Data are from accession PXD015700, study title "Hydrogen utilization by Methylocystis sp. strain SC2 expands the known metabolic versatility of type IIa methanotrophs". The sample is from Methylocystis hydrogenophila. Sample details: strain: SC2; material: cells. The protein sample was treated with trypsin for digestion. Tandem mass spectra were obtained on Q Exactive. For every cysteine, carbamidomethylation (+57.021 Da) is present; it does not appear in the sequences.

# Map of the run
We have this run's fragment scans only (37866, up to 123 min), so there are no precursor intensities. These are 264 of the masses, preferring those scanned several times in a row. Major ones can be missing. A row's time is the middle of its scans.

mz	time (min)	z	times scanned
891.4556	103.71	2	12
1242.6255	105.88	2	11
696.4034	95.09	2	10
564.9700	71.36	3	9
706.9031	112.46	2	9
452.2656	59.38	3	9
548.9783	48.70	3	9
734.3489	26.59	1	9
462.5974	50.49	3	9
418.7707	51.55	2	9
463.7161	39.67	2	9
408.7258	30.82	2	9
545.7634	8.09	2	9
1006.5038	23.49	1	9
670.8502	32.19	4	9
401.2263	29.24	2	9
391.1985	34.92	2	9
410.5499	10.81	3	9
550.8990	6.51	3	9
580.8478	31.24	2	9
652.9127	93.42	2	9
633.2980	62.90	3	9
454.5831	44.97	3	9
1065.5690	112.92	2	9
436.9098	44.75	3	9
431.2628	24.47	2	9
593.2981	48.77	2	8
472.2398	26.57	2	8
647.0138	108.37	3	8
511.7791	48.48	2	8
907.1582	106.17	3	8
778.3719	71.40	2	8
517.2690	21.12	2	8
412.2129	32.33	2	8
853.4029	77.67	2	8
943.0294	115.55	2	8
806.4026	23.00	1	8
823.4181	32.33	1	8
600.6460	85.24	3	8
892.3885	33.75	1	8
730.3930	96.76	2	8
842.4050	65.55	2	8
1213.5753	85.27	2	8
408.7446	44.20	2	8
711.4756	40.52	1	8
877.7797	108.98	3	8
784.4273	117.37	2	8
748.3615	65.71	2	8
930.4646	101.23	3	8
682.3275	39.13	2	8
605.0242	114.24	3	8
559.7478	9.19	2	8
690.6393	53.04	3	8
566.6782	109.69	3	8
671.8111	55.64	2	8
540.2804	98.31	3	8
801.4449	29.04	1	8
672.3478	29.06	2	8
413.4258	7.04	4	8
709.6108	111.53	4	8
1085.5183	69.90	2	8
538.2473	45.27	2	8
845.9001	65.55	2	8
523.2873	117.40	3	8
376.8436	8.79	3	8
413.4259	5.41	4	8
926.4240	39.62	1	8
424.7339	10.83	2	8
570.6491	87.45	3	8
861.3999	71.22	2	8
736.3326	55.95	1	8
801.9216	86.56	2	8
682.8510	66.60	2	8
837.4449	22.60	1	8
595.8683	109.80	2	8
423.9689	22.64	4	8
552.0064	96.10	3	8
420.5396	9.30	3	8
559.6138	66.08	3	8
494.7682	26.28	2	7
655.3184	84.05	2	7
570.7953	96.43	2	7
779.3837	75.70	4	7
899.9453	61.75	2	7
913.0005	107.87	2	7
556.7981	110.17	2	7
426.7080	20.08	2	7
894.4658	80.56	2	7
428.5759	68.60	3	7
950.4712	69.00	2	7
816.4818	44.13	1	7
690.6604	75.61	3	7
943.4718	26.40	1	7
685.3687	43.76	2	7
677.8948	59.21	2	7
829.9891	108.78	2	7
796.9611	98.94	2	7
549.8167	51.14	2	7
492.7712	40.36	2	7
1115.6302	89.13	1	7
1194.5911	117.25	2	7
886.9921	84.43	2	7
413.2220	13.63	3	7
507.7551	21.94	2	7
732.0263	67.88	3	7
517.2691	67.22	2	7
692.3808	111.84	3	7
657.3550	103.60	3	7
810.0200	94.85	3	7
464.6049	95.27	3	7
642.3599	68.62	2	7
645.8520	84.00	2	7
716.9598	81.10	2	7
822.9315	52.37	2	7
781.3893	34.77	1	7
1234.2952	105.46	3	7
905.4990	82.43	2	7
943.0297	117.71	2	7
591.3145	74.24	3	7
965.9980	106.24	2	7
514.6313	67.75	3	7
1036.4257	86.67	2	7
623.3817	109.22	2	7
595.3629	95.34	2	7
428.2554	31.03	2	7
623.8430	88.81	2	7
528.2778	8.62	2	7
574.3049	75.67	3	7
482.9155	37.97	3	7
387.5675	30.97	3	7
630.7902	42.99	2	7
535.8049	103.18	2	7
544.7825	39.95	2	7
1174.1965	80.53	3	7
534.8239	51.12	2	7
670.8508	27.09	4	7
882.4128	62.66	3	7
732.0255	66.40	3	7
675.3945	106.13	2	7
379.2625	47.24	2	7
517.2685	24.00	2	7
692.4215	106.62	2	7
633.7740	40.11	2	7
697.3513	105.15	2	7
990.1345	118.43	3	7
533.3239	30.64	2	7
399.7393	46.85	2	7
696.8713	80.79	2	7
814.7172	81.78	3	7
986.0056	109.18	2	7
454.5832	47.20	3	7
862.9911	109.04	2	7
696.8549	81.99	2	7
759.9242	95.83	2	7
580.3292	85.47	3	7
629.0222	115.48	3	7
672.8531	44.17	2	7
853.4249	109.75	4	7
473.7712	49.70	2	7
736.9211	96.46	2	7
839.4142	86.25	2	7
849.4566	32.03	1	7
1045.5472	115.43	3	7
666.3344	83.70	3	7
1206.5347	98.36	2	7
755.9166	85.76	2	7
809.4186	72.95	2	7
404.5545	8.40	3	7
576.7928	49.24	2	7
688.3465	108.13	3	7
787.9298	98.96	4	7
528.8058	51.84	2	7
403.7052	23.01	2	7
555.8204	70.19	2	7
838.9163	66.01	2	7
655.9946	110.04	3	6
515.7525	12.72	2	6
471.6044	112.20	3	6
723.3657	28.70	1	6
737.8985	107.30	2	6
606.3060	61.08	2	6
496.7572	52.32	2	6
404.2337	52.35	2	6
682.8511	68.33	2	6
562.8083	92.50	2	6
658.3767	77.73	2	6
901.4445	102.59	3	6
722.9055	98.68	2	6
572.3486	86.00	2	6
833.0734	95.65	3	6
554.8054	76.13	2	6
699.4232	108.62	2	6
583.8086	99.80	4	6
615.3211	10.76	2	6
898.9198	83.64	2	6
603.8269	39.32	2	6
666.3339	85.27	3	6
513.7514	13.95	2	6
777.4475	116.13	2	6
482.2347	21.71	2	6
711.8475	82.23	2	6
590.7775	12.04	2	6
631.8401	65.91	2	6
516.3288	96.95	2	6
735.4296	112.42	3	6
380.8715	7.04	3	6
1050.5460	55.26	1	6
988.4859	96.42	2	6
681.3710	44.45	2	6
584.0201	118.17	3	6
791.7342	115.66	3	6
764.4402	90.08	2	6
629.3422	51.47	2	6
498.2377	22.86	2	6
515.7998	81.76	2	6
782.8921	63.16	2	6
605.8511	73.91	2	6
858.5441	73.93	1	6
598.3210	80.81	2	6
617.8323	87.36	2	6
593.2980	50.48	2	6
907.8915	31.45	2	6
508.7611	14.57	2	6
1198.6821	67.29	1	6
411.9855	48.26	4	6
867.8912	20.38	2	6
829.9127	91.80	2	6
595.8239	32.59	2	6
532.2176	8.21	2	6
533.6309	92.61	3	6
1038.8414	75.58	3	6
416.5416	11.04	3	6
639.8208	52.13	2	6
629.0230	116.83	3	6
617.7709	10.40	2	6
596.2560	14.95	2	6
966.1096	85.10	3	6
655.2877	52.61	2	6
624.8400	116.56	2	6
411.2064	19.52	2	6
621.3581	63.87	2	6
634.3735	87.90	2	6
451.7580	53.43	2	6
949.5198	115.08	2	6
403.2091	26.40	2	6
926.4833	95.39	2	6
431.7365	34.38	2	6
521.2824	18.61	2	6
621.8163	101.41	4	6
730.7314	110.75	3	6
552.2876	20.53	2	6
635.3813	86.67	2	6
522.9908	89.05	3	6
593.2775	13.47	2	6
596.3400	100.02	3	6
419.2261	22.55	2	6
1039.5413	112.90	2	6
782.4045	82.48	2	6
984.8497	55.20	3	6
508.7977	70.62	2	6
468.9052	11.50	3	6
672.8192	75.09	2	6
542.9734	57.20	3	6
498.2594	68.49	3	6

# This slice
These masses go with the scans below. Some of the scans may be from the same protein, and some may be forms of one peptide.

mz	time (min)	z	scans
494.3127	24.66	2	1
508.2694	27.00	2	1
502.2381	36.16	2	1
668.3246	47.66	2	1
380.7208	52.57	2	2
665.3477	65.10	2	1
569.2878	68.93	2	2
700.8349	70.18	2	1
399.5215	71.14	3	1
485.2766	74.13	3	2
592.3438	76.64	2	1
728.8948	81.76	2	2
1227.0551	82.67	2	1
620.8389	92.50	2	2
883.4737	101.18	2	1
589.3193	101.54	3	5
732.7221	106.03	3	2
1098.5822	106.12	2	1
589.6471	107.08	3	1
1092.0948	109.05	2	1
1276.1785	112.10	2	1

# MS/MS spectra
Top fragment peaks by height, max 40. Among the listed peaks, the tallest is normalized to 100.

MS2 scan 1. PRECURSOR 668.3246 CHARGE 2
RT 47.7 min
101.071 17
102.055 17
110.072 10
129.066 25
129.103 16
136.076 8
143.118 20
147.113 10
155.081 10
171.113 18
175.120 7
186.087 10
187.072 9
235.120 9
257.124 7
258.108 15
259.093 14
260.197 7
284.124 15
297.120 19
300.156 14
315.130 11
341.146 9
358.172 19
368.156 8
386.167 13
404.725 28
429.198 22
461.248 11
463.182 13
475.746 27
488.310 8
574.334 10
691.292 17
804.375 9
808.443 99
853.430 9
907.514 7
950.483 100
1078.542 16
Assignment: unknown

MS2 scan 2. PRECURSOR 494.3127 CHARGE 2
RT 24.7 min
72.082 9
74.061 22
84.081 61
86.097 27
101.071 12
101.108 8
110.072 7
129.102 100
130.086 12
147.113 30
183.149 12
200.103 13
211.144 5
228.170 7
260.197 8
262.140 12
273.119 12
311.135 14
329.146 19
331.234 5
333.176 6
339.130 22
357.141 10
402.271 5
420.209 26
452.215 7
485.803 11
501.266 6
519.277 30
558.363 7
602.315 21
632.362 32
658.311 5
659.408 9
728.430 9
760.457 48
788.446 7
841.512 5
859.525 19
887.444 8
Assignment: KVTTGVAAIK
Est. probability: 99%
Source protein: GDP-mannose 4,6-dehydratase (gmd, A0A3G8M7U0, Methylocystis rosea)
Annotation:
72.082 9 <imm. V>
74.061 22 <imm. T>
84.081 61 <imm. K-NH3>
86.097 27 <imm. L/I>
101.071 12 <unassigned>
101.108 8 <a1>
110.072 7 <unassigned>
129.102 100 <y1-H2O>
130.086 12 <y1-NH3>
147.113 30 <y1>
183.149 12 <unassigned>
200.103 13 <unassigned>
211.144 5 <b2-NH3>
228.170 7 <b2>
260.197 8 <y2>
262.140 12 <unassigned>
273.119 12 <unassigned>
311.135 14 <unassigned>
329.146 19 <unassigned>
331.234 5 <y3>
333.176 6 <unassigned>
339.130 22 <unassigned>
357.141 10 <unassigned>
402.271 5 <y4>
420.209 26 <unassigned>
452.215 7 <unassigned>
485.803 11 <precursor-NH3²⁺>
501.266 6 <unassigned>
519.277 30 <unassigned>
558.363 7 <y6>
602.315 21 <unassigned>
632.362 32 <unassigned>
658.311 5 <unassigned>
659.408 9 <y7>
728.430 9 <b8>
760.457 48 <y8>
788.446 7 <unassigned>
841.512 5 <b9>
859.525 19 <y9>
887.444 8 <unassigned>

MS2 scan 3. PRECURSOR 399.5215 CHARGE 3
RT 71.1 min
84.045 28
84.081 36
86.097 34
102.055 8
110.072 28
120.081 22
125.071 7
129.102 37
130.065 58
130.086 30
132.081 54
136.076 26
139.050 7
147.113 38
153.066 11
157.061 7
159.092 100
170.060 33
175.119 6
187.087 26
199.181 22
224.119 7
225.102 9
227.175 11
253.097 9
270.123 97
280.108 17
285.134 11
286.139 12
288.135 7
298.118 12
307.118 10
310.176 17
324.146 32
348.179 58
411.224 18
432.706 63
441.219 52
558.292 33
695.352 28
Assignment: EWWHFTYK
Est. probability: 99%
Source protein: D-alanyl-D-alanine dipeptidase (ddpX, A0ABX6EN75, Methylocystis rosea)
Annotation:
84.045 28 <imm. E-H2O>
84.081 36 <imm. K-NH3>
86.097 34 <unassigned>
102.055 8 <a1>
110.072 28 <imm. H>
120.081 22 <imm. F>
125.071 7 <unassigned>
129.102 37 <y1-H2O>
130.065 58 <unassigned>
130.086 30 <y1-NH3>
132.081 54 <unassigned>
136.076 26 <imm. Y>
139.050 7 <unassigned>
147.113 38 <y1>
153.066 11 <unassigned>
157.061 7 <unassigned>
159.092 100 <imm. W>
170.060 33 <unassigned>
175.119 6 <unassigned>
187.087 26 <unassigned>
199.181 22 <unassigned>
224.119 7 <unassigned>
225.102 9 <unassigned>
227.175 11 <unassigned>
253.097 9 <unassigned>
270.123 97 <unassigned>
280.108 17 <unassigned>
285.134 11 <internal HF>
286.139 12 <unassigned>
288.135 7 <a2>
298.118 12 <b2-H2O>
307.118 10 <unassigned>
310.176 17 <y2>
324.146 32 <internal WH>
348.179 58 <y5²⁺>
411.224 18 <y3>
432.706 63 <y6-NH3²⁺>
441.219 52 <y6²⁺>
558.292 33 <y4>
695.352 28 <y5>

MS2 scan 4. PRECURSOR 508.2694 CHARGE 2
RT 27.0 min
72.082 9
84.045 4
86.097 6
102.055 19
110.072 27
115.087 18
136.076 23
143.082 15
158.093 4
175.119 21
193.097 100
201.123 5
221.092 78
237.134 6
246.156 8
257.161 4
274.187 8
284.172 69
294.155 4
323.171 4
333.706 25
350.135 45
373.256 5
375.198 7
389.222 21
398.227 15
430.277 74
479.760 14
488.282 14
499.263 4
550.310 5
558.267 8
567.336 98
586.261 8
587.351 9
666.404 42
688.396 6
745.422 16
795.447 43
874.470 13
Assignment: GYEVHGVVR
Est. probability: 99%
Source protein: GDP-mannose 4,6-dehydratase (gmd, A0A3G8M7U0, Methylocystis rosea)
Annotation:
72.082 9 <imm. V>
84.045 4 <imm. E-H2O>
86.097 6 <unassigned>
102.055 19 <imm. E>
110.072 27 <imm. H>
115.087 18 <unassigned>
136.076 23 <imm. Y>
143.082 15 <unassigned>
158.093 4 <y1-NH3>
175.119 21 <y1>
193.097 100 <a2>
201.123 5 <unassigned>
221.092 78 <b2>
237.134 6 <internal VH>
246.156 8 <unassigned>
257.161 4 <y2-NH3>
274.187 8 <y2>
284.172 69 <y5²⁺>
294.155 4 <internal VHG>
323.171 4 <unassigned>
333.706 25 <y6²⁺>
350.135 45 <b3>
373.256 5 <y3>
375.198 7 <unassigned>
389.222 21 <y7-H2O²⁺>
398.227 15 <y7²⁺>
430.277 74 <y4>
479.760 14 <y8²⁺>
488.282 14 <unassigned>
499.263 4 <precursor-H2O²⁺>
550.310 5 <y5-NH3>
558.267 8 <a5>
567.336 98 <y5>
586.261 8 <b5>
587.351 9 <unassigned>
666.404 42 <y6>
688.396 6 <unassigned>
745.422 16 <unassigned>
795.447 43 <y7>
874.470 13 <unassigned>
Likely co-fragmented peptide: AAEGTVIEAR (2+, m/z 508.77): b2 = 143.08, y2 = 246.16, y3 = 375.20, y4 = 488.28, y5 = 587.35, y6 = 688.40, y7 = 745.42

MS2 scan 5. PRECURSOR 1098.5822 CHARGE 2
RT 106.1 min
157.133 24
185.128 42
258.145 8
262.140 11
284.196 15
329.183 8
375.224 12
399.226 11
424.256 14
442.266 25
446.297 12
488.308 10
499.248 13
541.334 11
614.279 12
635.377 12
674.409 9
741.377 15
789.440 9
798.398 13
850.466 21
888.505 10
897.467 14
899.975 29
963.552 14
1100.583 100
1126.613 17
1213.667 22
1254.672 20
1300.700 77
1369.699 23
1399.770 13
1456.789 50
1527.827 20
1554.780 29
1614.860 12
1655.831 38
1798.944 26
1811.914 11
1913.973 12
Assignment: ALVTGVTGQDGAYLSQFLLDK
Est. probability: 99%
Source protein: GDP-mannose 4,6-dehydratase (gmd, A0A3G8M7U0, Methylocystis rosea)
Annotation:
157.133 24 <a2>
185.128 42 <b2>
258.145 8 <internal VTG>
262.140 11 <y2>
284.196 15 <b3>
329.183 8 <internal LSQ>
375.224 12 <y3>
399.226 11 <unassigned>
424.256 14 <b5-H2O>
442.266 25 <b5>
446.297 12 <unassigned>
488.308 10 <y4>
499.248 13 <unassigned>
541.334 11 <b6>
614.279 12 <unassigned>
635.377 12 <y5>
674.409 9 <unassigned>
741.377 15 <unassigned>
789.440 9 <unassigned>
798.398 13 <unassigned>
850.466 21 <y7>
888.505 10 <unassigned>
897.467 14 <unassigned>
899.975 29 <unassigned>
963.552 14 <y8>
1100.583 100 <unassigned>
1126.613 17 <y9>
1213.667 22 <unassigned>
1254.672 20 <y11>
1300.700 77 <unassigned>
1369.699 23 <y12>
1399.770 13 <unassigned>
1456.789 50 <unassigned>
1527.827 20 <unassigned>
1554.780 29 <y14>
1614.860 12 <unassigned>
1655.831 38 <y15>
1798.944 26 <unassigned>
1811.914 11 <y17>
1913.973 12 <unassigned>

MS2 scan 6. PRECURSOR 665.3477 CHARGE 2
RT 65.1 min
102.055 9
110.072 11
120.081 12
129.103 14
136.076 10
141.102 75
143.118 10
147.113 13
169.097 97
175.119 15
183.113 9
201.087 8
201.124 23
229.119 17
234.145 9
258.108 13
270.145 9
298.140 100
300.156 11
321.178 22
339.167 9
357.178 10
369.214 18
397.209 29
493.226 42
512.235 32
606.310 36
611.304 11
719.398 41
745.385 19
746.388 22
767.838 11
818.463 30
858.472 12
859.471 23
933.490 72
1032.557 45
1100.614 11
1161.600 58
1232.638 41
Assignment: PAEVDVLLGDSSK
Est. probability: 99%
Source protein: GDP-mannose 4,6-dehydratase (gmd, A0A3G8M7U0, Methylocystis rosea)
Annotation:
102.055 9 <imm. E>
110.072 11 <unassigned>
120.081 12 <unassigned>
129.103 14 <y1-H2O>
136.076 10 <unassigned>
141.102 75 <a2>
143.118 10 <unassigned>
147.113 13 <y1>
169.097 97 <b2>
175.119 15 <unassigned>
183.113 9 <unassigned>
201.087 8 <internal AE>
201.124 23 <internal EV-CO>
229.119 17 <internal EV>
234.145 9 <y2>
258.108 13 <unassigned>
270.145 9 <a3>
298.140 100 <b3>
300.156 11 <internal AEV>
321.178 22 <y3>
339.167 9 <unassigned>
357.178 10 <unassigned>
369.214 18 <a4>
397.209 29 <b4>
493.226 42 <y5>
512.235 32 <b5>
606.310 36 <y6>
611.304 11 <b6>
719.398 41 <y7>
745.385 19 <unassigned>
746.388 22 <unassigned>
767.838 11 <unassigned>
818.463 30 <y8>
858.472 12 <unassigned>
859.471 23 <unassigned>
933.490 72 <y9>
1032.557 45 <y10>
1100.614 11 <unassigned>
1161.600 58 <y11>
1232.638 41 <y12>

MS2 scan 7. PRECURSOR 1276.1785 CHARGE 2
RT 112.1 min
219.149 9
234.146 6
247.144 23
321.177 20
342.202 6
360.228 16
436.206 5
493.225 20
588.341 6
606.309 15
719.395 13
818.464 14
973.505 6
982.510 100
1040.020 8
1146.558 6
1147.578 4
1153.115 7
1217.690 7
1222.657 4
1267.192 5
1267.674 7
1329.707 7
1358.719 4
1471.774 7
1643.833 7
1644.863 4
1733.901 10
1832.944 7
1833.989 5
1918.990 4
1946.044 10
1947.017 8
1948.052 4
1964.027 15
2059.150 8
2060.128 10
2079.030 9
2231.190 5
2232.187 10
Against scan 6, the neutral mass is about 1221.66 Da heavier. Recurring here: scan 6's y2, y3, y5, y6, y7 and y8. Shifted by that mass: scan 6's b5 to 1733.90 (b15 here), b6 to 1832.94 (b16 here).
Assignment: FVIIDPAFYRPAEVDVLLGDSSK
Est. probability: 99%
Source protein: GDP-mannose 4,6-dehydratase (gmd, A0A3G8M7U0, Methylocystis rosea)
Annotation:
219.149 9 <a2>
234.146 6 <y2>
247.144 23 <b2>
321.177 20 <y3>
342.202 6 <internal IID>
360.228 16 <b3>
436.206 5 <y4>
493.225 20 <y5>
588.341 6 <b5>
606.309 15 <y6>
719.395 13 <y7>
818.464 14 <y8>
973.505 6 <y18-H2O²⁺>
982.510 100 <y18²⁺>
1040.020 8 <y19²⁺>
1146.558 6 <unassigned>
1147.578 4 <unassigned>
1153.115 7 <y21²⁺>
1217.690 7 <unassigned>
1222.657 4 <b10>
1267.192 5 <precursor-H2O²⁺>
1267.674 7 <precursor-NH3²⁺>
1329.707 7 <y13>
1358.719 4 <unassigned>
1471.774 7 <unassigned>
1643.833 7 <unassigned>
1644.863 4 <unassigned>
1733.901 10 <b15>
1832.944 7 <b16>
1833.989 5 <unassigned>
1918.990 4 <unassigned>
1946.044 10 <b17>
1947.017 8 <y18-NH3>
1948.052 4 <unassigned>
1964.027 15 <y18>
2059.150 8 <b18>
2060.128 10 <unassigned>
2079.030 9 <y19>
2231.190 5 <b20>
2232.187 10 <b20 isotope>

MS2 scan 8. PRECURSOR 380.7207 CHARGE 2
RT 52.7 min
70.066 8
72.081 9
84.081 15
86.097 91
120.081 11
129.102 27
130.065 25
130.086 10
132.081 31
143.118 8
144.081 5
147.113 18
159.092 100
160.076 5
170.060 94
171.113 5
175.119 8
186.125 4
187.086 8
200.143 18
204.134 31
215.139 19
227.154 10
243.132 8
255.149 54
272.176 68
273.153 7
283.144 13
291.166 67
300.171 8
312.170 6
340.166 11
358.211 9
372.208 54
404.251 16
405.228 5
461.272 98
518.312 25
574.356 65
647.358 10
Assignment: WLGISGK
Est. probability: 99%
Source protein: GDP-mannose 4,6-dehydratase (gmd, A0A3G8M7U0, Methylocystis rosea)
Annotation:
70.066 8 <unassigned>
72.081 9 <unassigned>
84.081 15 <imm. K-NH3>
86.097 91 <imm. L/I>
120.081 11 <unassigned>
129.102 27 <y1-H2O>
130.065 25 <unassigned>
130.086 10 <y1-NH3>
132.081 31 <unassigned>
143.118 8 <internal LG-CO>
144.081 5 <unassigned>
147.113 18 <y1>
159.092 100 <imm. W>
160.076 5 <unassigned>
170.060 94 <unassigned>
171.113 5 <internal LG>
175.119 8 <unassigned>
186.125 4 <y2-H2O>
187.086 8 <unassigned>
200.143 18 <unassigned>
204.134 31 <y2>
215.139 19 <unassigned>
227.154 10 <unassigned>
243.132 8 <unassigned>
255.149 54 <unassigned>
272.176 68 <a2>
273.153 7 <y3-H2O>
283.144 13 <unassigned>
291.166 67 <y3>
300.171 8 <b2>
312.170 6 <unassigned>
340.166 11 <unassigned>
358.211 9 <unassigned>
372.208 54 <precursor-NH3²⁺>
404.251 16 <y4>
405.228 5 <unassigned>
461.272 98 <y5>
518.312 25 <unassigned>
574.356 65 <y6>
647.358 10 <unassigned>

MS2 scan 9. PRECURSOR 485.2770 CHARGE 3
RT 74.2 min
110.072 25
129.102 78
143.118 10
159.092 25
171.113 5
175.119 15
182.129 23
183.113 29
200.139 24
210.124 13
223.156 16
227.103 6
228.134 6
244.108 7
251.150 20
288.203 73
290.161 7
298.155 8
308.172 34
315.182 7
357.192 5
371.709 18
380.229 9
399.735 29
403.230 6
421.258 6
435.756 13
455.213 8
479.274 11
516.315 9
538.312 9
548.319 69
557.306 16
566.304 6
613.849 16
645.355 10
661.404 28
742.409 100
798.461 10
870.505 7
Assignment: QVLGWKPEIDLR
Est. probability: 99%
Source protein: GDP-mannose 4,6-dehydratase (gmd, A0A3G8M7U0, Methylocystis rosea)
Annotation:
110.072 25 <unassigned>
129.102 78 <unassigned>
143.118 10 <internal LG-CO>
159.092 25 <imm. W>
171.113 5 <internal LG>
175.119 15 <y1>
182.129 23 <unassigned>
183.113 29 <unassigned>
200.139 24 <a2>
210.124 13 <b2-H2O>
223.156 16 <unassigned>
227.103 6 <internal PE>
228.134 6 <b2>
244.108 7 <internal GW>
251.150 20 <unassigned>
288.203 73 <y2>
290.161 7 <unassigned>
298.155 8 <unassigned>
308.172 34 <unassigned>
315.182 7 <internal WK>
357.192 5 <internal LGW>
371.709 18 <y6²⁺>
380.229 9 <b4-H2O>
399.735 29 <unassigned>
403.230 6 <y3>
421.258 6 <unassigned>
435.756 13 <y7²⁺>
455.213 8 <internal PEID>
479.274 11 <precursor-H2O³⁺>
516.315 9 <y4>
538.312 9 <unassigned>
548.319 69 <unassigned>
557.306 16 <y9²⁺>
566.304 6 <b5-H2O>
613.849 16 <y10²⁺>
645.355 10 <y5>
661.404 28 <unassigned>
742.409 100 <y6>
798.461 10 <unassigned>
870.505 7 <y7>

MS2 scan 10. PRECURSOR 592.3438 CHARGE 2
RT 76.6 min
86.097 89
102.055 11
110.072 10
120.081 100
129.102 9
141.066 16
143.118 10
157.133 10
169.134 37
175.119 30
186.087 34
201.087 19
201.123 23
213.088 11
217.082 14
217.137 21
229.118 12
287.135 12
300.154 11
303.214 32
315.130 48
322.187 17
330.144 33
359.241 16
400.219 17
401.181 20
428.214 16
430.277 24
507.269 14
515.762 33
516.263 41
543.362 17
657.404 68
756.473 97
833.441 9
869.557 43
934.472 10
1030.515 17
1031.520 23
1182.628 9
Assignment: GGAEIVNLAALR
Est. probability: 99%
Source protein: Crp/Fnr family transcriptional regulator (EHO51_14225, A0A3G8M9K5, Methylocystis rosea)
Annotation:
86.097 89 <imm. L/I>
102.055 11 <imm. E>
110.072 10 <unassigned>
120.081 100 <unassigned>
129.102 9 <unassigned>
141.066 16 <unassigned>
143.118 10 <unassigned>
157.133 10 <unassigned>
169.134 37 <unassigned>
175.119 30 <y1>
186.087 34 <b3>
201.087 19 <internal AE>
201.123 23 <unassigned>
213.088 11 <unassigned>
217.082 14 <unassigned>
217.137 21 <unassigned>
229.118 12 <unassigned>
287.135 12 <a4>
300.154 11 <unassigned>
303.214 32 <unassigned>
315.130 48 <b4>
322.187 17 <unassigned>
330.144 33 <unassigned>
359.241 16 <y3>
400.219 17 <a5>
401.181 20 <unassigned>
428.214 16 <b5>
430.277 24 <y4>
507.269 14 <unassigned>
515.762 33 <unassigned>
516.263 41 <unassigned>
543.362 17 <y5>
657.404 68 <y6>
756.473 97 <y7>
833.441 9 <unassigned>
869.557 43 <y8>
934.472 10 <unassigned>
1030.515 17 <unassigned>
1031.520 23 <unassigned>
1182.628 9 <unassigned>

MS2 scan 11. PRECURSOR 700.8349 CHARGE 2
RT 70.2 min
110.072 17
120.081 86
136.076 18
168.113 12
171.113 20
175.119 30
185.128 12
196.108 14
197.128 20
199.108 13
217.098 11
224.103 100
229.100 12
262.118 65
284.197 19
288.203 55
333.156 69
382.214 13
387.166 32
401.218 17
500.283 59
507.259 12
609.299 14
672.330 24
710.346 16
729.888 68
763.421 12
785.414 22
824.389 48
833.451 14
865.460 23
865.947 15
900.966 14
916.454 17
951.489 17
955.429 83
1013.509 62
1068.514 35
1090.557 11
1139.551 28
Assignment: FNALMNASE(+14.02)SFR
Est. probability: 85%
Source protein: Crp/Fnr family transcriptional regulator (EHO51_14225, A0A3G8M9K5, Methylocystis rosea)
Annotation:
110.072 17 <unassigned>
120.081 86 <imm. F>
136.076 18 <unassigned>
168.113 12 <unassigned>
171.113 20 <unassigned>
175.119 30 <y1>
185.128 12 <unassigned>
196.108 14 <unassigned>
197.128 20 <unassigned>
199.108 13 <unassigned>
217.098 11 <unassigned>
224.103 100 <unassigned>
229.100 12 <unassigned>
262.118 65 <b2>
284.197 19 <unassigned>
288.203 55 <unassigned>
333.156 69 <b3>
382.214 13 <unassigned>
387.166 32 <unassigned>
401.218 17 <unassigned>
500.283 59 <unassigned>
507.259 12 <unassigned>
609.299 14 <unassigned>
672.330 24 <unassigned>
710.346 16 <y6>
729.888 68 <unassigned>
763.421 12 <unassigned>
785.414 22 <unassigned>
824.389 48 <y7>
833.451 14 <unassigned>
865.460 23 <unassigned>
865.947 15 <unassigned>
900.966 14 <unassigned>
916.454 17 <unassigned>
951.489 17 <unassigned>
955.429 83 <y8>
1013.509 62 <unassigned>
1068.514 35 <y9>
1090.557 11 <unassigned>
1139.551 28 <y10>

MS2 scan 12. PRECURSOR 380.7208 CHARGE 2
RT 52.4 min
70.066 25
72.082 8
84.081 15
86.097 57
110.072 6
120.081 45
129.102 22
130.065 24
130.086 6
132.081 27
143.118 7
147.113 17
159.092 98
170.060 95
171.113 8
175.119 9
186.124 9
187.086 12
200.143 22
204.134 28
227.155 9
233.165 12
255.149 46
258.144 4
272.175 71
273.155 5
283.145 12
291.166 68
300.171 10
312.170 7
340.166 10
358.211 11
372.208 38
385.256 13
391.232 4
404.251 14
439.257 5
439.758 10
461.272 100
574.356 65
Same precursor as scan 8 and at about the same time. The peaks in common include scan 8's b2, y1, y2, y3, y4, y5 and y6.
Assignment: WLGISGK
Est. probability: 99%
Source protein: GDP-mannose 4,6-dehydratase (gmd, A0A3G8M7U0, Methylocystis rosea)
Annotation:
70.066 25 <unassigned>
72.082 8 <unassigned>
84.081 15 <imm. K-NH3>
86.097 57 <imm. L/I>
110.072 6 <unassigned>
120.081 45 <unassigned>
129.102 22 <y1-H2O>
130.065 24 <unassigned>
130.086 6 <y1-NH3>
132.081 27 <unassigned>
143.118 7 <internal LG-CO>
147.113 17 <y1>
159.092 98 <imm. W>
170.060 95 <unassigned>
171.113 8 <internal LG>
175.119 9 <unassigned>
186.124 9 <y2-H2O>
187.086 12 <unassigned>
200.143 22 <unassigned>
204.134 28 <y2>
227.155 9 <unassigned>
233.165 12 <unassigned>
255.149 46 <unassigned>
258.144 4 <internal GIS>
272.175 71 <a2>
273.155 5 <y3-H2O>
283.145 12 <unassigned>
291.166 68 <y3>
300.171 10 <b2>
312.170 7 <unassigned>
340.166 10 <unassigned>
358.211 11 <unassigned>
372.208 38 <precursor-NH3²⁺>
385.256 13 <unassigned>
391.232 4 <unassigned>
404.251 14 <y4>
439.257 5 <unassigned>
439.758 10 <unassigned>
461.272 100 <y5>
574.356 65 <y6>

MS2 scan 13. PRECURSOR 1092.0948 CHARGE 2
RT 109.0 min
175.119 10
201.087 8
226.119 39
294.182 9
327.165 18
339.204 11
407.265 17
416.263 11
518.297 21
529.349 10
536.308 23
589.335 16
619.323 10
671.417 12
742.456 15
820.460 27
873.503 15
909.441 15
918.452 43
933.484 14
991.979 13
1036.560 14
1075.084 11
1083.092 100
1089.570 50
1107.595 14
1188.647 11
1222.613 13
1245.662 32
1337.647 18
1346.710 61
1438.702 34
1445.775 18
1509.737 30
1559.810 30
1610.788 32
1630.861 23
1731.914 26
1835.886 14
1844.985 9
Assignment: QPILTANVTGVGVTNVLEAMR
Est. probability: 99%
Source protein: GDP-mannose 4,6-dehydratase (gmd, A0A3G8M7U0, Methylocystis rosea)
Annotation:
175.119 10 <y1>
201.087 8 <internal EA>
226.119 39 <b2>
294.182 9 <unassigned>
327.165 18 <unassigned>
339.204 11 <b3>
407.265 17 <unassigned>
416.263 11 <unassigned>
518.297 21 <unassigned>
529.349 10 <unassigned>
536.308 23 <b5-NH3>
589.335 16 <unassigned>
619.323 10 <y5>
671.417 12 <unassigned>
742.456 15 <unassigned>
820.460 27 <b8-NH3>
873.503 15 <unassigned>
909.441 15 <unassigned>
918.452 43 <unassigned>
933.484 14 <y8>
991.979 13 <unassigned>
1036.560 14 <unassigned>
1075.084 11 <unassigned>
1083.092 100 <precursor-H2O²⁺>
1089.570 50 <y10>
1107.595 14 <unassigned>
1188.647 11 <y11>
1222.613 13 <unassigned>
1245.662 32 <y12>
1337.647 18 <unassigned>
1346.710 61 <y13>
1438.702 34 <unassigned>
1445.775 18 <y14>
1509.737 30 <unassigned>
1559.810 30 <y15>
1610.788 32 <unassigned>
1630.861 23 <y16>
1731.914 26 <y17>
1835.886 14 <unassigned>
1844.985 9 <y18>

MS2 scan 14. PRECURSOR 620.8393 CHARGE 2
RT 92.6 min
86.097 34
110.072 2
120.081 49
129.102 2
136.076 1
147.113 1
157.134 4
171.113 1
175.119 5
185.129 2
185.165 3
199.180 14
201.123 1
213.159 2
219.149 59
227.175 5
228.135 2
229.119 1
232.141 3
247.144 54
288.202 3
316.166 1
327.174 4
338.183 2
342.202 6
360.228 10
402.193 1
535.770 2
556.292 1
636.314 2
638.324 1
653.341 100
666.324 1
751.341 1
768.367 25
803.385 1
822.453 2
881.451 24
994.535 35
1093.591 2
Relative to scan 7, this peptide measures about 1310.68 Da lighter. Recurring here: scan 7's b2 and b3. Shifted by that mass, divided by the ion's charge: that scan's y18 to 653.34 (y5 here), y18²⁺ to 327.17 (y5²⁺ here), y19 to 768.37 (y6 here).
Assignment: FVIIDPAFYR
Est. probability: 99%
Source protein: GDP-mannose 4,6-dehydratase (gmd, A0A3G8M7U0, Methylocystis rosea)
Annotation:
86.097 34 <imm. L/I>
110.072 2 <unassigned>
120.081 49 <imm. F>
129.102 2 <unassigned>
136.076 1 <imm. Y>
147.113 1 <unassigned>
157.134 4 <unassigned>
171.113 1 <unassigned>
175.119 5 <y1>
185.129 2 <unassigned>
185.165 3 <internal VI-CO>
199.180 14 <internal II-CO>
201.123 1 <internal ID-CO>
213.159 2 <internal VI>
219.149 59 <a2>
227.175 5 <internal II>
228.135 2 <unassigned>
229.119 1 <internal ID>
232.141 3 <unassigned>
247.144 54 <b2>
288.202 3 <unassigned>
316.166 1 <internal PAF>
327.174 4 <y5²⁺>
338.183 2 <y2>
342.202 6 <internal IID>
360.228 10 <b3>
402.193 1 <unassigned>
535.770 2 <unassigned>
556.292 1 <y4>
636.314 2 <y5-NH3>
638.324 1 <unassigned>
653.341 100 <y5>
666.324 1 <unassigned>
751.341 1 <y6-NH3>
768.367 25 <y6>
803.385 1 <unassigned>
822.453 2 <unassigned>
881.451 24 <y7>
994.535 35 <y8>
1093.591 2 <unassigned>

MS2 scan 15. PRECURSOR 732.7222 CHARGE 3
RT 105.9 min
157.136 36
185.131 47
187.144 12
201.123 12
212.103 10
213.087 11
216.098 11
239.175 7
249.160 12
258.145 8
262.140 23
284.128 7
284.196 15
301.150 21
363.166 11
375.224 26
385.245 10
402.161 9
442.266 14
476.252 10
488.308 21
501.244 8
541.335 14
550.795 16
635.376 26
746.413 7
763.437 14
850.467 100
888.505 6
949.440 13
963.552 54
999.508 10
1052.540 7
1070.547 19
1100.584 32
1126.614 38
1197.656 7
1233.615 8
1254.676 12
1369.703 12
Same neutral mass as scan 5, in a different charge state and at about the same time. Recurring here: scan 5's y3, y4, y5, y7, y8, y9, y11 and y12.
Assignment: ALVTGVTGQDGAYLSQFLLDK
Est. probability: 99%
Source protein: GDP-mannose 4,6-dehydratase (gmd, A0A3G8M7U0, Methylocystis rosea)
Annotation:
157.136 36 <a2>
185.131 47 <b2>
187.144 12 <unassigned>
201.123 12 <internal VT>
212.103 10 <unassigned>
213.087 11 <unassigned>
216.098 11 <internal SQ>
239.175 7 <unassigned>
249.160 12 <unassigned>
258.145 8 <internal VTG>
262.140 23 <y2>
284.128 7 <unassigned>
284.196 15 <b3>
301.150 21 <unassigned>
363.166 11 <internal SQF>
375.224 26 <y3>
385.245 10 <b4>
402.161 9 <internal TGQD>
442.266 14 <b5>
476.252 10 <internal LSQF>
488.308 21 <y4>
501.244 8 <unassigned>
541.335 14 <b6>
550.795 16 <unassigned>
635.376 26 <y5>
746.413 7 <y6-NH3>
763.437 14 <y6>
850.467 100 <y7>
888.505 6 <unassigned>
949.440 13 <unassigned>
963.552 54 <y8>
999.508 10 <b11>
1052.540 7 <b12-H2O>
1070.547 19 <b12>
1100.584 32 <unassigned>
1126.614 38 <y9>
1197.656 7 <y10>
1233.615 8 <b13>
1254.676 12 <y11>
1369.703 12 <y12>

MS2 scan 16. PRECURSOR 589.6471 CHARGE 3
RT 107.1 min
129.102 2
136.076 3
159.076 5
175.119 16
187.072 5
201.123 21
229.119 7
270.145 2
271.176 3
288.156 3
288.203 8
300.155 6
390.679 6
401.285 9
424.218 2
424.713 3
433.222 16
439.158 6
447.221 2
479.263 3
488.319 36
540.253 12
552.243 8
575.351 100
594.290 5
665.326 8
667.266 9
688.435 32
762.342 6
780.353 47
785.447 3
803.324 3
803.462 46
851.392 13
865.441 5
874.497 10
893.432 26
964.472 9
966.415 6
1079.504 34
Assignment: LN(+0.98)LHDADLADLSSLLR
Est. probability: 98%
Source protein: GDP-mannose 4,6-dehydratase (gmd, A0A3G8M7U0, Methylocystis rosea)
Annotation:
129.102 2 <unassigned>
136.076 3 <unassigned>
159.076 5 <internal DA-CO>
175.119 16 <y1>
187.072 5 <internal DA>
201.123 21 <a2>
229.119 7 <b2>
270.145 2 <internal LSS-H2O>
271.176 3 <y2-NH3>
288.156 3 <internal LSS>
288.203 8 <y2>
300.155 6 <internal ADL>
390.679 6 <b7²⁺>
401.285 9 <y3>
424.218 2 <unassigned>
424.713 3 <unassigned>
433.222 16 <unassigned>
439.158 6 <internal HDAD>
447.221 2 <b8²⁺>
479.263 3 <b4>
488.319 36 <y4>
540.253 12 <b10²⁺>
552.243 8 <unassigned>
575.351 100 <y5>
594.290 5 <b5>
665.326 8 <b6>
667.266 9 <unassigned>
688.435 32 <y6>
762.342 6 <b7-H2O>
780.353 47 <b7>
785.447 3 <y7-H2O>
803.324 3 <unassigned>
803.462 46 <y7>
851.392 13 <unassigned>
865.441 5 <a8>
874.497 10 <y8>
893.432 26 <b8>
964.472 9 <b9>
966.415 6 <unassigned>
1079.504 34 <b10>

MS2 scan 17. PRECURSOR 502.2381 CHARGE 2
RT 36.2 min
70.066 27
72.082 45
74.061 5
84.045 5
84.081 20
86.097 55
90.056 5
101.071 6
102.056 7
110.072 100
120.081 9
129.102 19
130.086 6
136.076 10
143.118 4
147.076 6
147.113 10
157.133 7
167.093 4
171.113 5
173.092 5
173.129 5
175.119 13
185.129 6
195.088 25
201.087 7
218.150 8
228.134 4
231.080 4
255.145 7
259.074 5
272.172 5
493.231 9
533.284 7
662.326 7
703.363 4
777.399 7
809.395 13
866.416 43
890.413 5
Assignment: HGFENFPR
Est. probability: 99%
Source protein: D-alanyl-D-alanine dipeptidase (ddpX, A0ABX6EN75, Methylocystis rosea)
Annotation:
70.066 27 <imm. P>
72.082 45 <unassigned>
74.061 5 <unassigned>
84.045 5 <imm. E-H2O>
84.081 20 <unassigned>
86.097 55 <unassigned>
90.056 5 <unassigned>
101.071 6 <unassigned>
102.056 7 <imm. E>
110.072 100 <imm. H>
120.081 9 <imm. F>
129.102 19 <unassigned>
130.086 6 <unassigned>
136.076 10 <unassigned>
143.118 4 <unassigned>
147.076 6 <unassigned>
147.113 10 <unassigned>
157.133 7 <unassigned>
167.093 4 <a2>
171.113 5 <unassigned>
173.092 5 <unassigned>
173.129 5 <unassigned>
175.119 13 <y1>
185.129 6 <unassigned>
195.088 25 <b2>
201.087 7 <unassigned>
218.150 8 <unassigned>
228.134 4 <unassigned>
231.080 4 <unassigned>
255.145 7 <y2-NH3>
259.074 5 <unassigned>
272.172 5 <y2>
493.231 9 <precursor-H2O²⁺>
533.284 7 <y4>
662.326 7 <y5>
703.363 4 <unassigned>
777.399 7 <unassigned>
809.395 13 <y6>
866.416 43 <y7>
890.413 5 <unassigned>

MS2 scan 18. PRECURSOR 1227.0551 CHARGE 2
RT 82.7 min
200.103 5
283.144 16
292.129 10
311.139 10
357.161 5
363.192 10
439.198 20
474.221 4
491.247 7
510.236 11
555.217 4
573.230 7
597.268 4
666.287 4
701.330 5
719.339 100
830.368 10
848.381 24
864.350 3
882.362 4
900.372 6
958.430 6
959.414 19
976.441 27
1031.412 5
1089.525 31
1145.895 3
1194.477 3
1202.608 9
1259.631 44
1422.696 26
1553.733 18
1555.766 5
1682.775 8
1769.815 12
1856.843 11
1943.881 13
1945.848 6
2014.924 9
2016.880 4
Assignment: FYQASSSEMYGLIQEPMQSEK
Est. probability: 99%
Source protein: GDP-mannose 4,6-dehydratase (gmd, A0A3G8M7U0, Methylocystis rosea)
Annotation:
200.103 5 <internal QA>
283.144 16 <a2>
292.129 10 <internal YQ>
311.139 10 <b2>
357.161 5 <internal PMQ>
363.192 10 <unassigned>
439.198 20 <b3>
474.221 4 <y4-NH3>
491.247 7 <y4>
510.236 11 <b4>
555.217 4 <unassigned>
573.230 7 <internal PMQSE>
597.268 4 <b5>
666.287 4 <b6-H2O>
701.330 5 <y6-H2O>
719.339 100 <y6>
830.368 10 <y7-H2O>
848.381 24 <y7>
864.350 3 <unassigned>
882.362 4 <b8-H2O>
900.372 6 <b8>
958.430 6 <y8-H2O>
959.414 19 <y8-NH3>
976.441 27 <y8>
1031.412 5 <b9>
1089.525 31 <y9>
1145.895 3 <unassigned>
1194.477 3 <b10>
1202.608 9 <y10>
1259.631 44 <y11>
1422.696 26 <y12>
1553.733 18 <y13>
1555.766 5 <unassigned>
1682.775 8 <y14>
1769.815 12 <y15>
1856.843 11 <y16>
1943.881 13 <y17>
1945.848 6 <b17-NH3>
2014.924 9 <y18>
2016.880 4 <unassigned>

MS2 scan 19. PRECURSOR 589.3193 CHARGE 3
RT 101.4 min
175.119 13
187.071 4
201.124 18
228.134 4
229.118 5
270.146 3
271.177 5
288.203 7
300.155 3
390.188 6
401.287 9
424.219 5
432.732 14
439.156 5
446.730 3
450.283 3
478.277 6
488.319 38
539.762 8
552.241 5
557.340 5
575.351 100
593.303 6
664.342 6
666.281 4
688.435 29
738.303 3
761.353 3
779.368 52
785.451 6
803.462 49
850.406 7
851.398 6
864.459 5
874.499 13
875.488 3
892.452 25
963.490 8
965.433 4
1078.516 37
Relative to scan 16, this peptide measures about 0.98 Da lighter. Recurring here: that scan's y1, y2, y3, y4, y5, y6, y7 and y8. Shifted by that mass: scan 16's b2 to 228.13, b4 to 478.28, b5 to 593.30, b6 to 664.34, b7 to 779.37.
Assignment: LNLHDADLADLSSLLR
Est. probability: 99%
Source protein: GDP-mannose 4,6-dehydratase (gmd, A0A3G8M7U0, Methylocystis rosea)
Annotation:
175.119 13 <y1>
187.071 4 <internal DA>
201.124 18 <internal LS>
228.134 4 <b2>
229.118 5 <internal DL>
270.146 3 <unassigned>
271.177 5 <y2-NH3>
288.203 7 <y2>
300.155 3 <internal ADL>
390.188 6 <b7²⁺>
401.287 9 <y3>
424.219 5 <unassigned>
432.732 14 <unassigned>
439.156 5 <internal HDAD>
446.730 3 <b8²⁺>
450.283 3 <a4>
478.277 6 <b4>
488.319 38 <y4>
539.762 8 <b10²⁺>
552.241 5 <unassigned>
557.340 5 <y5-H2O>
575.351 100 <y5>
593.303 6 <b5>
664.342 6 <b6>
666.281 4 <unassigned>
688.435 29 <y6>
738.303 3 <unassigned>
761.353 3 <b7-H2O>
779.368 52 <b7>
785.451 6 <y7-H2O>
803.462 49 <y7>
850.406 7 <unassigned>
851.398 6 <unassigned>
864.459 5 <a8>
874.499 13 <y8>
875.488 3 <unassigned>
892.452 25 <b8>
963.490 8 <b9>
965.433 4 <unassigned>
1078.516 37 <b10>

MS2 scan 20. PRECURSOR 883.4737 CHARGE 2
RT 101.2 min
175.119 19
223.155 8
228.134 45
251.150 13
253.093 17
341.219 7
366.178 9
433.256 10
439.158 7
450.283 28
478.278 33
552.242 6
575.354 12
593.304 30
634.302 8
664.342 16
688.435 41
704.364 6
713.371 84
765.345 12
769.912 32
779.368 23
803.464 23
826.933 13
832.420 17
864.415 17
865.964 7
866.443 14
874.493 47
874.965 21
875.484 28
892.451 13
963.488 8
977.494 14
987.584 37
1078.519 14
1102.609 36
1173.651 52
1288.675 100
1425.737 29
Same neutral mass as scan 19, at another charge and at about the same time. Shared peaks include that scan's b8, b9, b10, y1, y5, y6, y7 and y8.
Assignment: LNLHDADLADLSSLLR
Est. probability: 99%
Source protein: GDP-mannose 4,6-dehydratase (gmd, A0A3G8M7U0, Methylocystis rosea)
Annotation:
175.119 19 <y1>
223.155 8 <internal LH-CO>
228.134 45 <b2>
251.150 13 <internal LH>
253.093 17 <internal HD>
341.219 7 <b3>
366.178 9 <internal LHD>
433.256 10 <unassigned>
439.158 7 <internal HDAD>
450.283 28 <a4>
478.278 33 <b4>
552.242 6 <unassigned>
575.354 12 <y5>
593.304 30 <b5>
634.302 8 <unassigned>
664.342 16 <b6>
688.435 41 <y6>
704.364 6 <y13-H2O²⁺>
713.371 84 <y13²⁺>
765.345 12 <unassigned>
769.912 32 <y14²⁺>
779.368 23 <b7>
803.464 23 <y7>
826.933 13 <y15²⁺>
832.420 17 <unassigned>
864.415 17 <unassigned>
865.964 7 <unassigned>
866.443 14 <unassigned>
874.493 47 <y8>
874.965 21 <precursor-NH3²⁺>
875.484 28 <unassigned>
892.451 13 <b8>
963.488 8 <b9>
977.494 14 <unassigned>
987.584 37 <y9>
1078.519 14 <b10>
1102.609 36 <y10>
1173.651 52 <y11>
1288.675 100 <y12>
1425.737 29 <y13>

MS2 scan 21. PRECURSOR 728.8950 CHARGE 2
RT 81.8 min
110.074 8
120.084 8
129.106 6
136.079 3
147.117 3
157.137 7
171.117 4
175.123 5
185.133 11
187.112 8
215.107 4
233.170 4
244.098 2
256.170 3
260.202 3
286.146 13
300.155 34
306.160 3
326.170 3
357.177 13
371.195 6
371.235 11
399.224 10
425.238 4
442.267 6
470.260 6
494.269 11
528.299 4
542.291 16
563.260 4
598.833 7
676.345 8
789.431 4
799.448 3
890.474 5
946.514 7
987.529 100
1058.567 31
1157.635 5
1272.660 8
Assignment: LADVAPTIVQE(+14.02)MR
Est. probability: 60%
Source protein: D-alanyl-D-alanine dipeptidase (ddpX, A0ABX6EN75, Methylocystis rosea), if the peptide is right
Annotation:
110.074 8 <unassigned>
120.084 8 <unassigned>
129.106 6 <unassigned>
136.079 3 <unassigned>
147.117 3 <unassigned>
157.137 7 <unassigned>
171.117 4 <unassigned>
175.123 5 <unassigned>
185.133 11 <unassigned>
187.112 8 <unassigned>
215.107 4 <unassigned>
233.170 4 <unassigned>
244.098 2 <unassigned>
256.170 3 <unassigned>
260.202 3 <unassigned>
286.146 13 <unassigned>
300.155 34 <b3>
306.160 3 <y2>
326.170 3 <unassigned>
357.177 13 <internal ADVA>
371.195 6 <internal VQE(+14.02)>
371.235 11 <unassigned>
399.224 10 <b4>
425.238 4 <unassigned>
442.267 6 <a5>
470.260 6 <b5>
494.269 11 <y8²⁺>
528.299 4 <unassigned>
542.291 16 <unassigned>
563.260 4 <unassigned>
598.833 7 <unassigned>
676.345 8 <y5>
789.431 4 <y6>
799.448 3 <unassigned>
890.474 5 <y7>
946.514 7 <unassigned>
987.529 100 <y8>
1058.567 31 <y9>
1157.635 5 <y10>
1272.660 8 <y11>

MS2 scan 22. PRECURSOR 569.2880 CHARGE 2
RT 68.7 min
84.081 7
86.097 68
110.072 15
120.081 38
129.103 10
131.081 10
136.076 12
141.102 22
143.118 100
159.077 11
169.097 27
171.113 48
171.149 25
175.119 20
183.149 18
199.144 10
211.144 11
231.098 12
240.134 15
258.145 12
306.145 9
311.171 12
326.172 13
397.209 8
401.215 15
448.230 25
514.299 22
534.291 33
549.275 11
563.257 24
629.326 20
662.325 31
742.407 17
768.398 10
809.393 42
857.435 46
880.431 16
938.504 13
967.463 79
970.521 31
Assignment: AVSAFVDWSR
Est. probability: 99%
Source protein: D-alanyl-D-alanine dipeptidase (ddpX, A0ABX6EN75, Methylocystis rosea)
Annotation:
84.081 7 <unassigned>
86.097 68 <unassigned>
110.072 15 <unassigned>
120.081 38 <imm. F>
129.103 10 <unassigned>
131.081 10 <internal SA-CO>
136.076 12 <unassigned>
141.102 22 <unassigned>
143.118 100 <a2>
159.077 11 <internal SA>
169.097 27 <unassigned>
171.113 48 <b2>
171.149 25 <unassigned>
175.119 20 <y1>
183.149 18 <unassigned>
199.144 10 <unassigned>
211.144 11 <unassigned>
231.098 12 <unassigned>
240.134 15 <b3-H2O>
258.145 12 <b3>
306.145 9 <internal SAF>
311.171 12 <b4-H2O>
326.172 13 <unassigned>
397.209 8 <unassigned>
401.215 15 <unassigned>
448.230 25 <y3>
514.299 22 <unassigned>
534.291 33 <unassigned>
549.275 11 <unassigned>
563.257 24 <y4>
629.326 20 <unassigned>
662.325 31 <y5>
742.407 17 <unassigned>
768.398 10 <unassigned>
809.393 42 <y6>
857.435 46 <unassigned>
880.431 16 <y7>
938.504 13 <unassigned>
967.463 79 <y8>
970.521 31 <unassigned>
Likely co-fragmented peptide: APLDLDLPER (2+, m/z 569.81): b2 = 169.10, b4 = 397.21, y3 = 401.22, y4 = 514.30, y5 = 629.33, y6 = 742.41, y7 = 857.44, y8 = 970.52

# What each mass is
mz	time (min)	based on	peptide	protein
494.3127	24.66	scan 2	KVTTGVAAIK	gmd
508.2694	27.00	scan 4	GYEVHGVVR	gmd
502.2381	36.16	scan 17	HGFENFPR	ddpX
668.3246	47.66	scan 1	unlabelled	-
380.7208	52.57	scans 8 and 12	WLGISGK	gmd
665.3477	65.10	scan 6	PAEVDVLLGDSSK	gmd
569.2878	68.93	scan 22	AVSAFVDWSR	ddpX
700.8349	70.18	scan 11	FNALMNASE(+14.02)SFR	Crp/Fnr family transcriptional regulator (A0A3G8M9K5)
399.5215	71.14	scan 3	EWWHFTYK	ddpX
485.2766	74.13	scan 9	QVLGWKPEIDLR	gmd
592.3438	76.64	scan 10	GGAEIVNLAALR	Crp/Fnr family transcriptional regulator (A0A3G8M9K5)
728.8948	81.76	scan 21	LADVAPTIVQE(+14.02)MR (uncertain)	ddpX, if the peptide is right
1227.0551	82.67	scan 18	FYQASSSEMYGLIQEPMQSEK	gmd
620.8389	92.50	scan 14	FVIIDPAFYR	gmd
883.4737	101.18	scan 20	LNLHDADLADLSSLLR	gmd
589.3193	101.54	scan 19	LNLHDADLADLSSLLR	gmd
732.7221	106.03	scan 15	ALVTGVTGQDGAYLSQFLLDK	gmd
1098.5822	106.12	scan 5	ALVTGVTGQDGAYLSQFLLDK	gmd
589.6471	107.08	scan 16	LN(+0.98)LHDADLADLSSLLR	gmd
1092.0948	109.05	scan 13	QPILTANVTGVGVTNVLEAMR	gmd
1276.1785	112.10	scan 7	FVIIDPAFYRPAEVDVLLGDSSK	gmd

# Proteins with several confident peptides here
- Scans 2, 4, 5, 6, 7, 8, 9, 12, 13, 14, 15, 16, 18, 19 and 20: 11 peptides of GDP-mannose 4,6-dehydratase (gmd, A0A3G8M7U0, Methylocystis rosea). These scans cover residues 5-34, 48-70, 95-115, 123-143, 195-204, 272-294 and 297-308 of its 327 residues.
- Scans 3, 17 and 22: 3 peptides of D-alanyl-D-alanine dipeptidase (ddpX, A0ABX6EN75, Methylocystis rosea). These scans cover residues 96-105 and 186-201 of its 214 residues. Scan 21 may belong here too.
- Scans 10 and 11: 2 peptides of Crp/Fnr family transcriptional regulator (EHO51_14225, A0A3G8M9K5, Methylocystis rosea). These scans cover residues 119-130 and 210-221 of its 229 residues.